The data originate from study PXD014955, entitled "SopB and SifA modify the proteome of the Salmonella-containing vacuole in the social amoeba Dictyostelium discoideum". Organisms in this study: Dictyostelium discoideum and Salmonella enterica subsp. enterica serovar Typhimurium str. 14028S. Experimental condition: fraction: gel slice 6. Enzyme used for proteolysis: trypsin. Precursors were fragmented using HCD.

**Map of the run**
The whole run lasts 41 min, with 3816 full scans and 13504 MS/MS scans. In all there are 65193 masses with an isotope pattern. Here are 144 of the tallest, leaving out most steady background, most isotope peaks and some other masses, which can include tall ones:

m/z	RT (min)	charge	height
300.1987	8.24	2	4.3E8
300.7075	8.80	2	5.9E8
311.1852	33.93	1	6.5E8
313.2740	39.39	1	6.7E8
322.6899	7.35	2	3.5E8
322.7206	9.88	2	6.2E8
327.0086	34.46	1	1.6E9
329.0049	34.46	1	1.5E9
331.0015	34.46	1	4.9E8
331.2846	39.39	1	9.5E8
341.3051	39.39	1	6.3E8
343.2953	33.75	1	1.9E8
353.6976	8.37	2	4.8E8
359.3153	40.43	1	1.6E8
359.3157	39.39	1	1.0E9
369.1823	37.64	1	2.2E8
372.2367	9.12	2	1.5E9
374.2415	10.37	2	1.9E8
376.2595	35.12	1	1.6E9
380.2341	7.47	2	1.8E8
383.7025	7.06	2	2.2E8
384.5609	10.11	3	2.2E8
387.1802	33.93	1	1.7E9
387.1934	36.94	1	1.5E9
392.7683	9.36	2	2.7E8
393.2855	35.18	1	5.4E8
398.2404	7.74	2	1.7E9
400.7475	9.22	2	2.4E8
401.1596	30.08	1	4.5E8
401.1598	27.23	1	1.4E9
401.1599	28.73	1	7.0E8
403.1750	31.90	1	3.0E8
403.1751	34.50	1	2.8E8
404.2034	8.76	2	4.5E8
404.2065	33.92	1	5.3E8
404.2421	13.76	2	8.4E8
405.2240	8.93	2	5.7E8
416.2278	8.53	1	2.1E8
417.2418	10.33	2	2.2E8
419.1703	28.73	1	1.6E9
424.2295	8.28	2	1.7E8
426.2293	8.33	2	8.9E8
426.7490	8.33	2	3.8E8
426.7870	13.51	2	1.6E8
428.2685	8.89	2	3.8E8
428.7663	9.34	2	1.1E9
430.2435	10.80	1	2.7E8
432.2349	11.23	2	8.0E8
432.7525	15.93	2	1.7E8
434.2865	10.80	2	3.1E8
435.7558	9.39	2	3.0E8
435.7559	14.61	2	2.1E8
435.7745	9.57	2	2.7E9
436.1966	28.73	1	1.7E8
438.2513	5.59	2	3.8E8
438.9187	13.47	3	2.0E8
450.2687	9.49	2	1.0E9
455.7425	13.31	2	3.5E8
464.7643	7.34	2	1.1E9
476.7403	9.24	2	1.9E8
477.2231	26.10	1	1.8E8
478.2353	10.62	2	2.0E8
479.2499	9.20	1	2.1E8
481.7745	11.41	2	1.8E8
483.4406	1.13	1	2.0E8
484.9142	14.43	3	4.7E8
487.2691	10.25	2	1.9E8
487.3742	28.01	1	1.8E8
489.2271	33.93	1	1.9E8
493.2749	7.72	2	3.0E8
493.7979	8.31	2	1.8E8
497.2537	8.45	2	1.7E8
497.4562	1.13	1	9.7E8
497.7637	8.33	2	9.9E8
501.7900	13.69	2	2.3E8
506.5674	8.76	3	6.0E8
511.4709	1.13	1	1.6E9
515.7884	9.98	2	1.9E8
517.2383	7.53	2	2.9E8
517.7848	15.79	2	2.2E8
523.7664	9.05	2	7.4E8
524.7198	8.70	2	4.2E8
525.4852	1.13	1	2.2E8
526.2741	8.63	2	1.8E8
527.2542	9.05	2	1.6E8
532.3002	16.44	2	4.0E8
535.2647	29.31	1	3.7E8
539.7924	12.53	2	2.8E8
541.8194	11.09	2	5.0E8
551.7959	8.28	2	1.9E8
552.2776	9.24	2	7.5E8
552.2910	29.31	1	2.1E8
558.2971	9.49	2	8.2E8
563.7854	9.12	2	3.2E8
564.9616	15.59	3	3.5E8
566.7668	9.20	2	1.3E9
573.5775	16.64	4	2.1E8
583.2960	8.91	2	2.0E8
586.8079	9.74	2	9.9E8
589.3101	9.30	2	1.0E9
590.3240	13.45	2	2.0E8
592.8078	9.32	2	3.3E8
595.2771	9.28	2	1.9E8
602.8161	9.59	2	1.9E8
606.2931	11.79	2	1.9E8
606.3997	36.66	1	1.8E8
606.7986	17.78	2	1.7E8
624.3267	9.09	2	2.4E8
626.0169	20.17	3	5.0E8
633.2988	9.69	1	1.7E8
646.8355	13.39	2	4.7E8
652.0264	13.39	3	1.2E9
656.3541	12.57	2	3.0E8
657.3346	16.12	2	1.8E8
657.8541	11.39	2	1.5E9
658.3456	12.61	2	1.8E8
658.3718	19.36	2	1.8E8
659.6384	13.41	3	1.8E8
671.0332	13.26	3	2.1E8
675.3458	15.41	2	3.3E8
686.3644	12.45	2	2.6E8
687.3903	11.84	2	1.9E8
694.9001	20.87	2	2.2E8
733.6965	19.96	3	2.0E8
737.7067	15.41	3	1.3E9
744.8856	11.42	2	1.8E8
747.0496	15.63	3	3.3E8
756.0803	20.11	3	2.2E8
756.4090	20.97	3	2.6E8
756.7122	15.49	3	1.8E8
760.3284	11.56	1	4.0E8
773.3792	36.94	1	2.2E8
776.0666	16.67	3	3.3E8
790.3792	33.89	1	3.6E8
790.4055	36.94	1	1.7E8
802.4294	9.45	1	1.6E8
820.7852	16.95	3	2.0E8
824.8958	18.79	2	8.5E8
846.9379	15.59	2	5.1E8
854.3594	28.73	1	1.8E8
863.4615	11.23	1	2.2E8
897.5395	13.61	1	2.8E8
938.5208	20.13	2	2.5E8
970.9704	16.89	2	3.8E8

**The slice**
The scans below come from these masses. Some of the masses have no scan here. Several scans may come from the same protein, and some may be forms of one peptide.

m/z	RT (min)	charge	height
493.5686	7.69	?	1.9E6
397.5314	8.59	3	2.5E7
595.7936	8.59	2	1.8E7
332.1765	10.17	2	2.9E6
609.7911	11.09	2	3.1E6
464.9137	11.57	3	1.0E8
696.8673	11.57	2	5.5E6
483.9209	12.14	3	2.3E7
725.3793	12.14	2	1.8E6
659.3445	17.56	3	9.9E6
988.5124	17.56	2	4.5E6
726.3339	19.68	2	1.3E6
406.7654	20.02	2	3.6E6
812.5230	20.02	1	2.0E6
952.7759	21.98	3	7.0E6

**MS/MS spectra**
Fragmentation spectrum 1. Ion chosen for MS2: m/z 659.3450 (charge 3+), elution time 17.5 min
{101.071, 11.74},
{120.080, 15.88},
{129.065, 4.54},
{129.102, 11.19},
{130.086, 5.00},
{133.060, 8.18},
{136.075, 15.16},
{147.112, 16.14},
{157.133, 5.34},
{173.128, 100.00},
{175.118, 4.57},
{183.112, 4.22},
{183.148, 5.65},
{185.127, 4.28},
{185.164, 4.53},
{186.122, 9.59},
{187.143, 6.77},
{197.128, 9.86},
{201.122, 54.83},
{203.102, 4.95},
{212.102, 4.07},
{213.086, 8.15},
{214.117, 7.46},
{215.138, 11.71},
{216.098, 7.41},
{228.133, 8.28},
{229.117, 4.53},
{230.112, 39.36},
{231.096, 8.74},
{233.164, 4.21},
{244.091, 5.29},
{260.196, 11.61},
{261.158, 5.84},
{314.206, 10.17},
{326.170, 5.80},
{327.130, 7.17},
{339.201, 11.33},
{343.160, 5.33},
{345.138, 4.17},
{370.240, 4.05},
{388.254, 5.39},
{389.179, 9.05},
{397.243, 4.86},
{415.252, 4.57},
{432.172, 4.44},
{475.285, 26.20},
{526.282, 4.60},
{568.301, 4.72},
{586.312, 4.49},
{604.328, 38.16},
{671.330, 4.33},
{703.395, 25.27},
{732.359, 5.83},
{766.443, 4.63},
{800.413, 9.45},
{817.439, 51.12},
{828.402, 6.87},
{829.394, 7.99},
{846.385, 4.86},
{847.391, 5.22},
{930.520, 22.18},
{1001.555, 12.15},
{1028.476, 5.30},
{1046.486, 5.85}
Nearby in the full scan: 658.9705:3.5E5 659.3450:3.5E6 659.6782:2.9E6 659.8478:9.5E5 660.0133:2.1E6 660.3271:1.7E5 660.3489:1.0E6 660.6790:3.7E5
Peak labels: 147.112 [y1 +K], 260.196 [y2 +L], 388.254 [y3 +Q], 475.285 [y4 +S], 604.328 [y5 +E], 703.395 [y6 +V], 817.439 [y7 +N], 930.520 [y8 +L], 1001.555 [y9 +A], 201.122 [b2 +SI], 314.206 [b3 +L], 415.252 [b4 +T], 1046.486 [b10], 129.102 [y1-H2O], 130.086 [y1-NH3], 370.240 [y3-H2O], 586.312 [y5-H2O], 800.413 [y7-NH3], 183.112 [b2-H2O], 397.243 [b4-H2O], 526.282 [b5-H2O], 829.394 [b8-H2O], 1028.476 [b10-H2O], 173.128 [a2], 157.133 [int AL-CO], 185.127 [int AL], 186.122 [int NV-CO], 187.143 [int LT-CO], 197.128 [int LT-H2O], 203.102 [int TE-CO], 213.086 [int TE-H2O], 214.117 [int NV], 215.138 [int LT], 216.098 [int SQ], 228.133 [int LN], 229.117 [int VE], 231.096 [int TE], 244.091 [int DQ], 327.130 [int ESQ-H2O], 343.160 [int NVE], 345.138 [int ESQ], 432.172 [int TSDQ], 101.071 [immonium Q]
Peptide matches:
* SILTETSDQALNVESQLK	0.99

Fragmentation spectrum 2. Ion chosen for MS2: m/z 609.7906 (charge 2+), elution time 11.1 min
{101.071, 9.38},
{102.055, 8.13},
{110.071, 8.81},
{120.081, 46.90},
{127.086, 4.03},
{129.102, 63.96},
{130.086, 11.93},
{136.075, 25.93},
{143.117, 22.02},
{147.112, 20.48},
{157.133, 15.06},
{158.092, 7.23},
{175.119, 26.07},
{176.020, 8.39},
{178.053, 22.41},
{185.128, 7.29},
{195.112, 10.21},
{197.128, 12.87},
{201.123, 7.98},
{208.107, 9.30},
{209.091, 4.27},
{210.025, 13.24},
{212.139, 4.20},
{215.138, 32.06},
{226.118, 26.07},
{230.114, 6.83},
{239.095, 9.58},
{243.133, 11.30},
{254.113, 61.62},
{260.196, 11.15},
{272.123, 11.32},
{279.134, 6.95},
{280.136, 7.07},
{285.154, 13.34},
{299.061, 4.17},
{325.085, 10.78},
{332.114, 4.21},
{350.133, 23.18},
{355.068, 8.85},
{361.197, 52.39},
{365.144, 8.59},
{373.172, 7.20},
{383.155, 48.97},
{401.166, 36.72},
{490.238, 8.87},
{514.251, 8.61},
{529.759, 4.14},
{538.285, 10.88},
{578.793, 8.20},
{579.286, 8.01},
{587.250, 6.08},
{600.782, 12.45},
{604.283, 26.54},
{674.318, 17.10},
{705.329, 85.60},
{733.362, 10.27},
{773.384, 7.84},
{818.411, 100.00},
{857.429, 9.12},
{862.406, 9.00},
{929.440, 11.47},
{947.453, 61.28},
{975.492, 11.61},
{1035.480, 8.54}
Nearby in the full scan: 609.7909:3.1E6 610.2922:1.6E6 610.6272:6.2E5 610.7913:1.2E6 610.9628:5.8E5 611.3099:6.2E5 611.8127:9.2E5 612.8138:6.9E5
Peak labels: 175.119 [y1 +R], 361.197 [y2 +W], 490.238 [y3 +E], 604.283 [y4 +N], 705.329 [y5 +T], 818.411 [y6 +L], 947.453 [y7 +E], 538.285 [y8++ +K], 272.123 [b2 +[Formyl]-DK], 401.166 [b3 +E], 514.251 [b4 +L], 158.092 [y1-NH3], 587.250 [y4-NH3], 929.440 [y7-H2O], 529.759 [y8-NH3++], 254.113 [b2-H2O], 383.155 [b3-H2O], 373.172 [a3], 600.782 [precursor-H2O++], 197.128 [int LT-H2O], 215.138 [int LT], 243.133 [int EL], 102.055 [immonium E]
Peptide matches:
* [Formyl]-DKELTNEWR	0.90

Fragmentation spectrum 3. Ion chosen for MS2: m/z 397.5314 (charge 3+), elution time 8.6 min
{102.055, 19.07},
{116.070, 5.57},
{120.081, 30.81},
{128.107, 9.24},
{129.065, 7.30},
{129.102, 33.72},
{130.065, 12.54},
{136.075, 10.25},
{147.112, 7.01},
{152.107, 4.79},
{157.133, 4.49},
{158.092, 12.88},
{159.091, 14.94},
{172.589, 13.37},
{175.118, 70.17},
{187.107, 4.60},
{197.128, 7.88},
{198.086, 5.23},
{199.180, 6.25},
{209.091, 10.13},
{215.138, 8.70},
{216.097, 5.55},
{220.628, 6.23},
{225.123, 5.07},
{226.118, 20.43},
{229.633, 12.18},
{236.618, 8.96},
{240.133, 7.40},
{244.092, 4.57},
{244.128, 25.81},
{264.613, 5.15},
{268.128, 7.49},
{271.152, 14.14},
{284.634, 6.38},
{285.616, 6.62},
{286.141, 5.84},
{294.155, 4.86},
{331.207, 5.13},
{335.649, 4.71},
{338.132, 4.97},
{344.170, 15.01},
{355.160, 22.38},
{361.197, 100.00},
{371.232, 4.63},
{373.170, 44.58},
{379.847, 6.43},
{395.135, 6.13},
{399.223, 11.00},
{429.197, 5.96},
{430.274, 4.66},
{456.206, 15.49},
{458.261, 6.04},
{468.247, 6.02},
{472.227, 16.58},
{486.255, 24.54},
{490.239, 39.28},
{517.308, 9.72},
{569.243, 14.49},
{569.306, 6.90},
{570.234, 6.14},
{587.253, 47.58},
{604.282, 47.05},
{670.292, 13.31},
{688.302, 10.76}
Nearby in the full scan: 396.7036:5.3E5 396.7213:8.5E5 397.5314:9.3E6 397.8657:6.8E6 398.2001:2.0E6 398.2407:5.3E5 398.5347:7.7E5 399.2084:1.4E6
Against scan 2, this peptide measures about 27.99 Da lighter. Shared peaks include that scan's y1, y2, y3 and y4. Moved by the same mass: that scan's b2 to 244.128, b3 to 373.170, b4 to 486.255.
Peak labels: 175.118 [y1 +R], 361.197 [y2 +W], 490.239 [y3 +E], 604.282 [y4 +N], 244.128 [b2 +DK], 373.170 [b3 +E], 486.255 [b4 +L], 294.155 [b5++ +T], 158.092 [y1-NH3], 344.170 [y2-NH3], 172.589 [y2-NH3++], 472.227 [y3-H2O], 236.618 [y3-H2O++], 587.253 [y4-NH3], 688.302 [y5-NH3], 226.118 [b2-H2O], 355.160 [b3-H2O], 468.247 [b4-H2O], 458.261 [a4], 197.128 [int LT-H2O], 198.086 [int TN-H2O], 215.138 [int LT], 216.097 [int TN], 244.092 [int NE], 102.055 [immonium E], 159.091 [immonium W]
Peptide matches:
* DKELTNEWR	0.99

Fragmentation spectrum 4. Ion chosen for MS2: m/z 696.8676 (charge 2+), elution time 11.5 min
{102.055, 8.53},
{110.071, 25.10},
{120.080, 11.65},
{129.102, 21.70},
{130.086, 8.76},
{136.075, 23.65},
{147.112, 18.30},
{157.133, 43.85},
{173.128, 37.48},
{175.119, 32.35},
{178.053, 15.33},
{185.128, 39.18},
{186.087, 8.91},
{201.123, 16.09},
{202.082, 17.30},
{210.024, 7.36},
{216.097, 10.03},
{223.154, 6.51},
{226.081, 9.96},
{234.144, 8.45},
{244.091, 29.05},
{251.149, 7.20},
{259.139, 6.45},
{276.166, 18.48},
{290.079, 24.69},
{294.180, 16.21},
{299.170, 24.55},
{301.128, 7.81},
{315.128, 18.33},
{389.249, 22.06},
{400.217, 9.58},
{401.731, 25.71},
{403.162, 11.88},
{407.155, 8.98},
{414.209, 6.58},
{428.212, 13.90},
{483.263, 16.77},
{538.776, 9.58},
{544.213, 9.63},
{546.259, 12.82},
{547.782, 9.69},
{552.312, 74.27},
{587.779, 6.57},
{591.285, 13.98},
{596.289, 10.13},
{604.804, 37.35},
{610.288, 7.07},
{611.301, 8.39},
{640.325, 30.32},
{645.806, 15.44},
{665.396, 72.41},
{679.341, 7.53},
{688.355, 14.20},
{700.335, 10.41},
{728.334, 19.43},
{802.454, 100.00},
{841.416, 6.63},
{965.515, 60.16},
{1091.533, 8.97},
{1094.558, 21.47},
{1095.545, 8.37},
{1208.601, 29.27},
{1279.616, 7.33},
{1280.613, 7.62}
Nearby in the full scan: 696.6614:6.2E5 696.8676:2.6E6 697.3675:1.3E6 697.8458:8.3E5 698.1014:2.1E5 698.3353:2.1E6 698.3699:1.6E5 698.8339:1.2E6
Peak labels: 175.119 [y1 +R], 276.166 [y2 +T], 389.249 [y3 +L], 552.312 [y4 +Y], 665.396 [y5 +I], 802.454 [y6 +H], 401.731 [y6++], 965.515 [y7 +Y], 483.263 [y7++], 1094.558 [y8 +E], 547.782 [y8++], 1208.601 [y9 +N], 604.804 [y9++], 640.325 [y10++ +A], 185.128 [b2 +LA], 299.170 [b3 +N], 428.212 [b4 +E], 728.334 [b6 +YH], 841.416 [b7 +I], 259.139 [y2-NH3], 538.776 [y8-H2O++], 596.289 [y9-NH3++], 157.133 [a2], 400.217 [a4], 700.335 [a6], 688.355 [precursor-NH3++], 186.087 [int AN], 216.097 [int NE-CO], 223.154 [int HI-CO], 226.081 [int NE-H2O], 244.091 [int NE], 251.149 [int HI], 301.128 [int YH], 315.128 [int ANE], 407.155 [int NEY], 414.209 [int YHI], 544.213 [int NEYH], 102.055 [immonium E], 110.071 [immonium H], 136.075 [immonium Y]
Peptide matches:
* LANEYHIYLTR	0.99

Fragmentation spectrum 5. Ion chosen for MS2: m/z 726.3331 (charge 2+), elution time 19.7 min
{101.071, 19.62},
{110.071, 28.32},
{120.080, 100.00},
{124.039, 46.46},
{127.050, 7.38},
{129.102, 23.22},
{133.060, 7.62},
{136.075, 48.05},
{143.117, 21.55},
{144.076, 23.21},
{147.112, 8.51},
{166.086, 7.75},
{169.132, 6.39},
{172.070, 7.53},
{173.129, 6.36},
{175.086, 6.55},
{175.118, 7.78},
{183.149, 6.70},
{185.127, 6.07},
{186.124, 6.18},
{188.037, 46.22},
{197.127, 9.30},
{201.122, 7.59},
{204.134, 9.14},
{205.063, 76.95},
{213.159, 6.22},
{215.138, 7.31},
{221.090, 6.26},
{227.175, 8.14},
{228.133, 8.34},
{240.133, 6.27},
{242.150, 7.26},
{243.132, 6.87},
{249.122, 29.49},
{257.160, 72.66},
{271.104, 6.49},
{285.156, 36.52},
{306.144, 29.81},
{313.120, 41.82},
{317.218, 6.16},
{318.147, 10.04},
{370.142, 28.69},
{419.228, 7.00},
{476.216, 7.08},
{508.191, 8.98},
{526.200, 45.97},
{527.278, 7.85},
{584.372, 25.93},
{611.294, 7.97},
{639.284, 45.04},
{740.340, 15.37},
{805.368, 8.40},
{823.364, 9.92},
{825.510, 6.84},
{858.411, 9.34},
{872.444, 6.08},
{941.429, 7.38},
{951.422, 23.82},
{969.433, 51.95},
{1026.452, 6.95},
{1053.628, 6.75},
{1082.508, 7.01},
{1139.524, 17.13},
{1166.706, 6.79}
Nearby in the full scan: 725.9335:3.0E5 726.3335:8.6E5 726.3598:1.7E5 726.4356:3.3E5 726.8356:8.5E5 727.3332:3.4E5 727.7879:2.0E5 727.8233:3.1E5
Peak labels: 166.086 [y1 +F], 313.120 [y2 +M[Oxidation]], 370.142 [y3 +G], 611.294 [y5 +QI], 526.200 [b4], 639.284 [b5 +I], 740.340 [b6 +T], 969.433 [b8 +TQ], 1082.508 [b9 +I], 249.122 [y2-CH4SO], 306.144 [y3-CH4SO], 419.228 [y4-CH4SO], 508.191 [b4-H2O], 823.364 [b7-H2O], 951.422 [b8-H2O], 476.216 [b8-H2O++], 318.147 [int IGM[Oxidation]], 101.071 [immonium Q], 110.071 [immonium H], 120.080 [immonium F]
Peptide matches:
* DWSHITTQIGM[Oxidation]F	0.99

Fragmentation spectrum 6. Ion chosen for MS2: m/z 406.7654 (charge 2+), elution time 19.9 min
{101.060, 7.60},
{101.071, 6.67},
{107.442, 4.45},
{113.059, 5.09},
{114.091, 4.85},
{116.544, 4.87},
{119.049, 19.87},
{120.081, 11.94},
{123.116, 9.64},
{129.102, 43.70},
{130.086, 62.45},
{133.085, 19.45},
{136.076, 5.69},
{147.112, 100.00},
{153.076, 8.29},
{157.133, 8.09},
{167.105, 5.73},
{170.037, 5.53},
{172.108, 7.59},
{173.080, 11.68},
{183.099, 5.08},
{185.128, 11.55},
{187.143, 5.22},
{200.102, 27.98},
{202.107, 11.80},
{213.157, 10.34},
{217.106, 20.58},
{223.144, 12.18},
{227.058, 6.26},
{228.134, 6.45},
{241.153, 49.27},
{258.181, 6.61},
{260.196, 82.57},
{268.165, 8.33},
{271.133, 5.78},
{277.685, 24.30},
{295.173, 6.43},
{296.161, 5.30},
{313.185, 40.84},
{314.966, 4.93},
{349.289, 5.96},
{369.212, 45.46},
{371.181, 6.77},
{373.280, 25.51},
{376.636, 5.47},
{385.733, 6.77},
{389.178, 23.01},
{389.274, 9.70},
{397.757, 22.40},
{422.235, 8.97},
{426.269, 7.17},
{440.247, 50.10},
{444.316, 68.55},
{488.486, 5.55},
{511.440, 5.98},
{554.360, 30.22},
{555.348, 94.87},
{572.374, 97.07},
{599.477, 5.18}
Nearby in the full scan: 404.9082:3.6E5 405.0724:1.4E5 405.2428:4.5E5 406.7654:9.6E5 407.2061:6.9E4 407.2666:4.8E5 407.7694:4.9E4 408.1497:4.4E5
Peak labels: 147.112 [y1 +K], 260.196 [y2 +L], 373.280 [y3 +I], 444.316 [y4 +A], 572.374 [y5 +Q], 241.153 [b2 +[Formyl]-LV], 369.212 [b3 +Q], 440.247 [b4 +A], 129.102 [y1-H2O], 130.086 [y1-NH3], 555.348 [y5-NH3], 223.144 [b2-H2O], 422.235 [b4-H2O], 114.091 [a1], 213.157 [a2], 397.757 [precursor-H2O++], 157.133 [int AI-CO], 172.108 [int QA-CO], 185.128 [int AI], 200.102 [int QA], 228.134 [int VQ], 313.185 [int QAI], 426.269 [int QAIL], 101.071 [immonium Q]
Peptide matches:
* [Formyl]-LVQAILK	0.90

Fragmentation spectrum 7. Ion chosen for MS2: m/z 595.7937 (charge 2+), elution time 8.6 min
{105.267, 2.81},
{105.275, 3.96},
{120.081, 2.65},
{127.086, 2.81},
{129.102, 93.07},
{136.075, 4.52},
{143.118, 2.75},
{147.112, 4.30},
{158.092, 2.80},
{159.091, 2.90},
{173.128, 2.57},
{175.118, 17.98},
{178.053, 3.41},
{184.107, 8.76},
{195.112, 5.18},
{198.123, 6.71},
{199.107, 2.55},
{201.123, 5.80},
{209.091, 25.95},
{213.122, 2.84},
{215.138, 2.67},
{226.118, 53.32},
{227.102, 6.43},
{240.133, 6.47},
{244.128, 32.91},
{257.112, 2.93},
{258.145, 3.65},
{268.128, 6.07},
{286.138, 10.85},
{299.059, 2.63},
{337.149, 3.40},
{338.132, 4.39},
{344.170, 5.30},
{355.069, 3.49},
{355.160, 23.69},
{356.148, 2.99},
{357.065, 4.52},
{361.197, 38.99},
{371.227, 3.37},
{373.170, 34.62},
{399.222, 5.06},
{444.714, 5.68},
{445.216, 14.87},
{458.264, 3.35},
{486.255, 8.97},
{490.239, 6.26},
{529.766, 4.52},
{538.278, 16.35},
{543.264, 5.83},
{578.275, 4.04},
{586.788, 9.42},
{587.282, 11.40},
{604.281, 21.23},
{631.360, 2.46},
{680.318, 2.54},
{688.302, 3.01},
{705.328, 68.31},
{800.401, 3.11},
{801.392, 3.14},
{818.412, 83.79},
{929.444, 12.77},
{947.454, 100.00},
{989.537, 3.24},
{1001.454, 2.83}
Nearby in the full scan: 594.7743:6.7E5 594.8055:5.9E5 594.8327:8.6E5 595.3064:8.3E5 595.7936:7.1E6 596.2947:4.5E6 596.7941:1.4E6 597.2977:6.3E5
Same neutral mass as scan 3, in a different charge state and at about the same time. The peaks in common include scan 3's b2, b3, b4, y1, y2, y3 and y4.
Peak labels: 175.118 [y1 +R], 361.197 [y2 +W], 490.239 [y3 +E], 604.281 [y4 +N], 705.328 [y5 +T], 818.412 [y6 +L], 947.454 [y7 +E], 538.278 [y8++ +K], 244.128 [b2 +DK], 373.170 [b3 +E], 486.255 [b4 +L], 158.092 [y1-NH3], 344.170 [y2-NH3], 688.302 [y5-NH3], 800.401 [y6-H2O], 801.392 [y6-NH3], 929.444 [y7-H2O], 529.766 [y8-NH3++], 226.118 [b2-H2O], 227.102 [b2-NH3], 355.160 [b3-H2O], 356.148 [b3-NH3], 586.788 [precursor-H2O++], 587.282 [precursor-NH3++], 215.138 [int LT], 240.133 [int KE-H2O], 258.145 [int KE], 371.227 [int KEL], 159.091 [immonium W]
Peptide matches:
* DKELTNEWR	0.99

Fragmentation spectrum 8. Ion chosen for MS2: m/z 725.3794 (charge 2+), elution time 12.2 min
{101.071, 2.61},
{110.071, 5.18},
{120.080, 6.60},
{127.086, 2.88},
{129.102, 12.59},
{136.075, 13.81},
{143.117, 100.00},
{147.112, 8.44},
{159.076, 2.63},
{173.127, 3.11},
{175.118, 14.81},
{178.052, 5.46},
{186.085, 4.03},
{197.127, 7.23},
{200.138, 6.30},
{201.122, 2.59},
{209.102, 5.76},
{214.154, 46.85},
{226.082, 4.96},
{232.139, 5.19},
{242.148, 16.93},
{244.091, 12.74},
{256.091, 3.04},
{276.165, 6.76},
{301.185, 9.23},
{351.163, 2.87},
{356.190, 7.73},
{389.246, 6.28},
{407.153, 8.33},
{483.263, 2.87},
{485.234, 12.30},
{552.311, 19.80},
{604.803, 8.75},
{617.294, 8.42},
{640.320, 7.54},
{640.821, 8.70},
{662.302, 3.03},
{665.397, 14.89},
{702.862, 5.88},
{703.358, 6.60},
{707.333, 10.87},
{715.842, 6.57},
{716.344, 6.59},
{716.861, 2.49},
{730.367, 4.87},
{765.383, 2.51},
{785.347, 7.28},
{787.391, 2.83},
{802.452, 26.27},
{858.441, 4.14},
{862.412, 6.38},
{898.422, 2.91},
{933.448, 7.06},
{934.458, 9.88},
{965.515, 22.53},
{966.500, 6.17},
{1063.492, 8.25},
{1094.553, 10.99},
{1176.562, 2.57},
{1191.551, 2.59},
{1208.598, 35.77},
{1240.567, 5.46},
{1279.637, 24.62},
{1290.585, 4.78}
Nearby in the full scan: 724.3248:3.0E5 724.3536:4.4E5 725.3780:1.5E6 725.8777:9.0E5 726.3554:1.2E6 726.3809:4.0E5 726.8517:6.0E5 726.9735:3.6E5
Compared with scan 4, the neutral mass is about 57.02 Da heavier. Recurring here: that scan's y5, y6, y7, y7++, y8, y9, y9++ and y10++. Moved by the same mass: that scan's b2 to 242.148, b3 to 356.190, b4 to 485.234, b6 to 785.347.
Peak labels: 175.118 [y1 +R], 276.165 [y2 +T], 389.246 [y3 +L], 552.311 [y4 +Y], 665.397 [y5 +I], 802.452 [y6 +H], 965.515 [y7 +Y], 483.263 [y7++], 1094.553 [y8 +E], 1208.598 [y9 +N], 604.803 [y9++], 1279.637 [y10 +A], 640.320 [y10++], 242.148 [b2 +[Carbamidomethyl]-LA], 356.190 [b3 +N], 485.234 [b4 +E], 785.347 [b6 +YH], 143.117 [a1], 214.154 [a2], 716.861 [precursor-NH3++], 186.085 [int AN], 226.082 [int NE-H2O], 244.091 [int NE], 407.153 [int NEY], 110.071 [immonium H], 136.075 [immonium Y], 640.821 [y10++ iso1]
Peptide matches:
* [Carbamidomethyl]-LANEYHIYLTR	0.85
* other	0.15

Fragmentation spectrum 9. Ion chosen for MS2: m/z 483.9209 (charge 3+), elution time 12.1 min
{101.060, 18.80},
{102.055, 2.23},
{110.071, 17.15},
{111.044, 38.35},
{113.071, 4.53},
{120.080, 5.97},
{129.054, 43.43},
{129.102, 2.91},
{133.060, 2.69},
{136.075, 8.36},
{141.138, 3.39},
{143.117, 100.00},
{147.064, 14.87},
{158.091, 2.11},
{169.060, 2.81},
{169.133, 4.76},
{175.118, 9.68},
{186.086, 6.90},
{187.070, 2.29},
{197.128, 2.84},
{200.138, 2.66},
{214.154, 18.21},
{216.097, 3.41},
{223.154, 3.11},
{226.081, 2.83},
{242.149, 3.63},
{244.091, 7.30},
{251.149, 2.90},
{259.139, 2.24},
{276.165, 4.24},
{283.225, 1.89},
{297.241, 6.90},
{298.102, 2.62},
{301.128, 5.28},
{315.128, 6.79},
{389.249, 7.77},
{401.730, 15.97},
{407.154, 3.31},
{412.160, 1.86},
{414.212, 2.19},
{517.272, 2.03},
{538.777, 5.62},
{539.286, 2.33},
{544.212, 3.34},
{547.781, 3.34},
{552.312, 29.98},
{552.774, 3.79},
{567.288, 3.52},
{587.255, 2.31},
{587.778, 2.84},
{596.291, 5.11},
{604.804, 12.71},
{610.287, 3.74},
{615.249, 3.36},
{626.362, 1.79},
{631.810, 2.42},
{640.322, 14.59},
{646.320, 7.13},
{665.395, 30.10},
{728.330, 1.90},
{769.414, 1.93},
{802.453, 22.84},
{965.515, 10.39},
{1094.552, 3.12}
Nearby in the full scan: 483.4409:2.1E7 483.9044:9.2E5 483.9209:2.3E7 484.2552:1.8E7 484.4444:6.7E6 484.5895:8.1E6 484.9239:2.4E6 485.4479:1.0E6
The same neutral mass as scan 8, at another charge and at about the same time. The peaks in common include scan 8's y3, y4, y5, y6, y7, y8, y9++ and y10++.
Peak labels: 175.118 [y1 +R], 276.165 [y2 +T], 389.249 [y3 +L], 552.312 [y4 +Y], 665.395 [y5 +I], 802.453 [y6 +H], 401.730 [y6++], 965.515 [y7 +Y], 1094.552 [y8 +E], 547.781 [y8++], 604.804 [y9++ +N], 640.322 [y10++ +A], 242.149 [b2 +[Carbamidomethyl]-LA], 158.091 [y1-NH3], 259.139 [y2-NH3], 538.777 [y8-H2O++], 596.291 [y9-NH3++], 631.810 [y10-NH3++], 143.117 [a1], 214.154 [a2], 186.086 [int AN], 216.097 [int NE-CO], 223.154 [int HI-CO], 226.081 [int NE-H2O], 244.091 [int NE], 251.149 [int HI], 301.128 [int YH], 315.128 [int ANE], 407.154 [int NEY], 414.212 [int YHI], 544.212 [int NEYH], 102.055 [immonium E], 110.071 [immonium H], 136.075 [immonium Y]
Peptide matches:
* [Carbamidomethyl]-LANEYHIYLTR	0.85
* other	0.15

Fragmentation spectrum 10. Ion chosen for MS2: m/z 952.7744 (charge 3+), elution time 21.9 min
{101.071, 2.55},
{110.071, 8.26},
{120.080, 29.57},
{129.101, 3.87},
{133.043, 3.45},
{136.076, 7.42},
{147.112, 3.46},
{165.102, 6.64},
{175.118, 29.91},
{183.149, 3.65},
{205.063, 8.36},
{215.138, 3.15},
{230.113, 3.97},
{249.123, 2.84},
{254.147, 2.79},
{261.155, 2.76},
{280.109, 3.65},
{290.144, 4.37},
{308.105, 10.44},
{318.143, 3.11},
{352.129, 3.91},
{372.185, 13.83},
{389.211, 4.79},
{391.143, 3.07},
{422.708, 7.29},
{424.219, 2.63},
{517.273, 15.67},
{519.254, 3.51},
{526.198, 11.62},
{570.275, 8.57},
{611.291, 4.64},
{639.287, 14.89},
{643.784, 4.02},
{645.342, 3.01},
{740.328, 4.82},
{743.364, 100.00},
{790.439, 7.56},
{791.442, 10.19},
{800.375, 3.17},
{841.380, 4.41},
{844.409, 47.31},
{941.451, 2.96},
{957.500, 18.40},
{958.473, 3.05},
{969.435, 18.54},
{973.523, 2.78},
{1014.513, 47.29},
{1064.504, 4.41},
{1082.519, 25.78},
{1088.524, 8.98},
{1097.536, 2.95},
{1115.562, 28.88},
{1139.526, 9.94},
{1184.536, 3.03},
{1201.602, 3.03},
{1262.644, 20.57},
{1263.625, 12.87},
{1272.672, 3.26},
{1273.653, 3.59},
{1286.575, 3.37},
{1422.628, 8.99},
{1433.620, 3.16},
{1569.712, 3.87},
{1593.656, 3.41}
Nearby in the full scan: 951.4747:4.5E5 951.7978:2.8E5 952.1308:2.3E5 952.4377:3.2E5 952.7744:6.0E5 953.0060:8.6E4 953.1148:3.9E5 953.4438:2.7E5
Peak labels: 175.118 [y1 +R], 290.144 [y2 +D], 389.211 [y3 +V], 517.273 [y4 +Q], 743.364 [y6 +PE], 372.185 [y6++], 844.409 [y7 +T], 422.708 [y7++], 957.500 [y8 +L], 1014.513 [y9 +G], 1115.562 [y10 +T], 1262.644 [y11 +F], 1569.712 [y13 +FC[Carbamidomethyl]], 526.198 [b4], 639.287 [b5 +I], 740.328 [b6 +T], 841.380 [b7 +T], 969.435 [b8 +Q], 1082.519 [b9 +I], 1139.526 [b10 +G], 570.275 [b10++], 1286.575 [b11 +M[Oxidation]], 643.784 [b11++], 1433.620 [b12 +F], 1593.656 [b13 +C[Carbamidomethyl]], 1097.536 [y10-H2O], 1064.504 [b9-H2O], 611.291 [a5], 205.063 [int GM[Oxidation]], 215.138 [int IT], 230.113 [int TQ], 249.123 [int FT], 280.109 [int FC[Carbamidomethyl]-CO], 308.105 [int FC[Carbamidomethyl]], 318.143 [int IGM[Oxidation]], 352.129 [int GM[Oxidation]F], 101.071 [immonium Q], 110.071 [immonium H], 120.080 [immonium F], 133.043 [immonium C(cam)]
Peptide matches:
* DWSHITTQIGM[Oxidation]FC[Carbamidomethyl]FTGLTPEQVDR selected as M+1	0.99

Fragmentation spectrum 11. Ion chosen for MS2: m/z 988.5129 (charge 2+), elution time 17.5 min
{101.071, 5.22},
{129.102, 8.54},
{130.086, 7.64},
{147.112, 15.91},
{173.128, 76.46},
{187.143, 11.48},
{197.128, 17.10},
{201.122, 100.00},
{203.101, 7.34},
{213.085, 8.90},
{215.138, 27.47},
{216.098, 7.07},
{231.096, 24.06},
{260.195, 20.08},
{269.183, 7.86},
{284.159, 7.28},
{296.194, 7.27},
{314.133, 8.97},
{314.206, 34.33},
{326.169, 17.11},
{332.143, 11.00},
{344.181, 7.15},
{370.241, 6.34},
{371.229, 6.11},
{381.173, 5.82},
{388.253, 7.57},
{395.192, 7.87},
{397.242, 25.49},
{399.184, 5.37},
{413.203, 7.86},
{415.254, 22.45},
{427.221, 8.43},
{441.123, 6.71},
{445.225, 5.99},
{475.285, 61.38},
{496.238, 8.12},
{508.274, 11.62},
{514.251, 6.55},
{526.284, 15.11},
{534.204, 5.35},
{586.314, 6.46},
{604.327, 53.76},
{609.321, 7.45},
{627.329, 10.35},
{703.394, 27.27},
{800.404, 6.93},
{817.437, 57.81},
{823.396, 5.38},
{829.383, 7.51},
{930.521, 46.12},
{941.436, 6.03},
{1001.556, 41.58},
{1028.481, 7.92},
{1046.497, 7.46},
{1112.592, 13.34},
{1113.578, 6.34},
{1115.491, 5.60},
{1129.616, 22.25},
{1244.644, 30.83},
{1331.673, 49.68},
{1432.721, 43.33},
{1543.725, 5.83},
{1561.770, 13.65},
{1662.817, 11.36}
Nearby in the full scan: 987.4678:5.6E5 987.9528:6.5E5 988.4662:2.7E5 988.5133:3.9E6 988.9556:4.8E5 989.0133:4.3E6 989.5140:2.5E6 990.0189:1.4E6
The same neutral mass as scan 1, at another charge and at about the same time. Recurring here: scan 1's y2, y3, y4, y5, y6, y7, y8 and y9.
Peak labels: 147.112 [y1 +K], 260.195 [y2 +L], 388.253 [y3 +Q], 475.285 [y4 +S], 604.327 [y5 +E], 703.394 [y6 +V], 817.437 [y7 +N], 930.521 [y8 +L], 1001.556 [y9 +A], 1129.616 [y10 +Q], 1244.644 [y11 +D], 1331.673 [y12 +S], 1432.721 [y13 +T], 1561.770 [y14 +E], 1662.817 [y15 +T], 201.122 [b2 +SI], 314.206 [b3 +L], 415.254 [b4 +T], 1046.497 [b10], 129.102 [y1-H2O], 130.086 [y1-NH3], 370.241 [y3-H2O], 371.229 [y3-NH3], 586.314 [y5-H2O], 800.404 [y7-NH3], 1112.592 [y10-NH3], 823.396 [y15-NH3++], 296.194 [b3-H2O], 397.242 [b4-H2O], 526.284 [b5-H2O], 627.329 [b6-H2O], 829.383 [b8-H2O], 1028.481 [b10-H2O], 173.128 [a2], 187.143 [int LT-CO], 197.128 [int LT-H2O], 203.101 [int TE-CO], 213.085 [int TE-H2O], 215.138 [int LT], 216.098 [int SQ], 231.096 [int TE], 314.133 [int TET-H2O], 326.169 [int LTE-H2O], 332.143 [int TET], 344.181 [int LTE], 445.225 [int LTET], 101.071 [immonium Q]
Peptide matches:
* SILTETSDQALNVESQLK	0.99

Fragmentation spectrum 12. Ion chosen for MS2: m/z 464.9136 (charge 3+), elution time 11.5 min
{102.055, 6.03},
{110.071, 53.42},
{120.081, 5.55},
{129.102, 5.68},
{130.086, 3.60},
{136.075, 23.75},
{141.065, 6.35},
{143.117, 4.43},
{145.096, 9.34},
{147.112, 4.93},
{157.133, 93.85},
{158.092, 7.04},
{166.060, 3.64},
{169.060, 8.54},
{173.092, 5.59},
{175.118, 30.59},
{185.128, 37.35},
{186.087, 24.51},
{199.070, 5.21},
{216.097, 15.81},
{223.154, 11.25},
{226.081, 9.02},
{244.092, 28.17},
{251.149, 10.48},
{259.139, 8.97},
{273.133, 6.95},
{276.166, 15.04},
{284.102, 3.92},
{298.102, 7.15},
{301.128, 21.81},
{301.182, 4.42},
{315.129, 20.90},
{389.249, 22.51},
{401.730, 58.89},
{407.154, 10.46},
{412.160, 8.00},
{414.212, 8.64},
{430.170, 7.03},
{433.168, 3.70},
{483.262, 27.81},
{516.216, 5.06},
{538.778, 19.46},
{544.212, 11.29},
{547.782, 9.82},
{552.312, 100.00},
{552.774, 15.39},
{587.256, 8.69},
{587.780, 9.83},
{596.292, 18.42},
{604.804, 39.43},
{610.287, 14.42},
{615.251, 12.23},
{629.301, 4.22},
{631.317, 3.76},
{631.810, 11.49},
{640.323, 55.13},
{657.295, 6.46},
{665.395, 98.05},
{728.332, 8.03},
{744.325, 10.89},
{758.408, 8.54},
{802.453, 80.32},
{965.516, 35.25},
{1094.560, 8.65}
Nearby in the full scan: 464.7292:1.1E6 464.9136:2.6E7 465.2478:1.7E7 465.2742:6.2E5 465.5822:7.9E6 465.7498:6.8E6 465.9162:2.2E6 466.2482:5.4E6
Same neutral mass as scan 4, at another charge and at about the same time. Recurring here: scan 4's y6, y6++, y7, y7++, y8, y8++, y9++ and y10++.
Peak labels: 175.118 [y1 +R], 276.166 [y2 +T], 389.249 [y3 +L], 552.312 [y4 +Y], 665.395 [y5 +I], 802.453 [y6 +H], 401.730 [y6++], 965.516 [y7 +Y], 483.262 [y7++], 1094.560 [y8 +E], 547.782 [y8++], 604.804 [y9++ +N], 640.323 [y10++ +A], 185.128 [b2 +LA], 728.332 [b6], 158.092 [y1-NH3], 259.139 [y2-NH3], 538.778 [y8-H2O++], 596.292 [y9-NH3++], 631.317 [y10-H2O++], 631.810 [y10-NH3++], 157.133 [a2], 186.087 [int AN], 216.097 [int NE-CO], 223.154 [int HI-CO], 226.081 [int NE-H2O], 244.092 [int NE], 251.149 [int HI], 273.133 [int YH-CO], 301.128 [int YH], 315.129 [int ANE], 407.154 [int NEY], 412.160 [int EYH-H2O], 414.212 [int YHI], 430.170 [int EYH], 544.212 [int NEYH], 102.055 [immonium E], 110.071 [immonium H], 136.075 [immonium Y]
Peptide matches:
* LANEYHIYLTR	0.99

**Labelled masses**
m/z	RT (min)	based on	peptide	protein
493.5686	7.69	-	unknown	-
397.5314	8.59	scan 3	DKELTNEWR	aatA
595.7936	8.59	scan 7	DKELTNEWR	aatA
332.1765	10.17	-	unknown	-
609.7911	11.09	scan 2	[Formyl]-DKELTNEWR	aatA
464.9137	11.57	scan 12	LANEYHIYLTR	aatA
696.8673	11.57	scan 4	LANEYHIYLTR	aatA
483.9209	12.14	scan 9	[Carbamidomethyl]-LANEYHIYLTR	aatA
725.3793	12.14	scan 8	[Carbamidomethyl]-LANEYHIYLTR	aatA
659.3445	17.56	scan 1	SILTETSDQALNVESQLK	aatA
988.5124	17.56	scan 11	SILTETSDQALNVESQLK	aatA
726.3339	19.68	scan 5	DWSHITTQIGM[Oxidation]F	aatA
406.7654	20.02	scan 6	[Formyl]-LVQAILK	aatA
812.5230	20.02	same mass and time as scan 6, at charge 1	[Formyl]-LVQAILK	aatA
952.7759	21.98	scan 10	DWSHITTQIGM[Oxidation]FC[Carbamidomethyl]FTGLTPEQVDR selected as M+1	aatA

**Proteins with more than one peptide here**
- Scans 1, 2, 3, 4, 5, 6, 7, 8, 9, 10, 11 and 12: 6 peptides of Aspartate aminotransferase, mitochondrial (aatA, Q55F21). These scans cover residues 286-303, 320-335 and 364-398 of its 426 residues.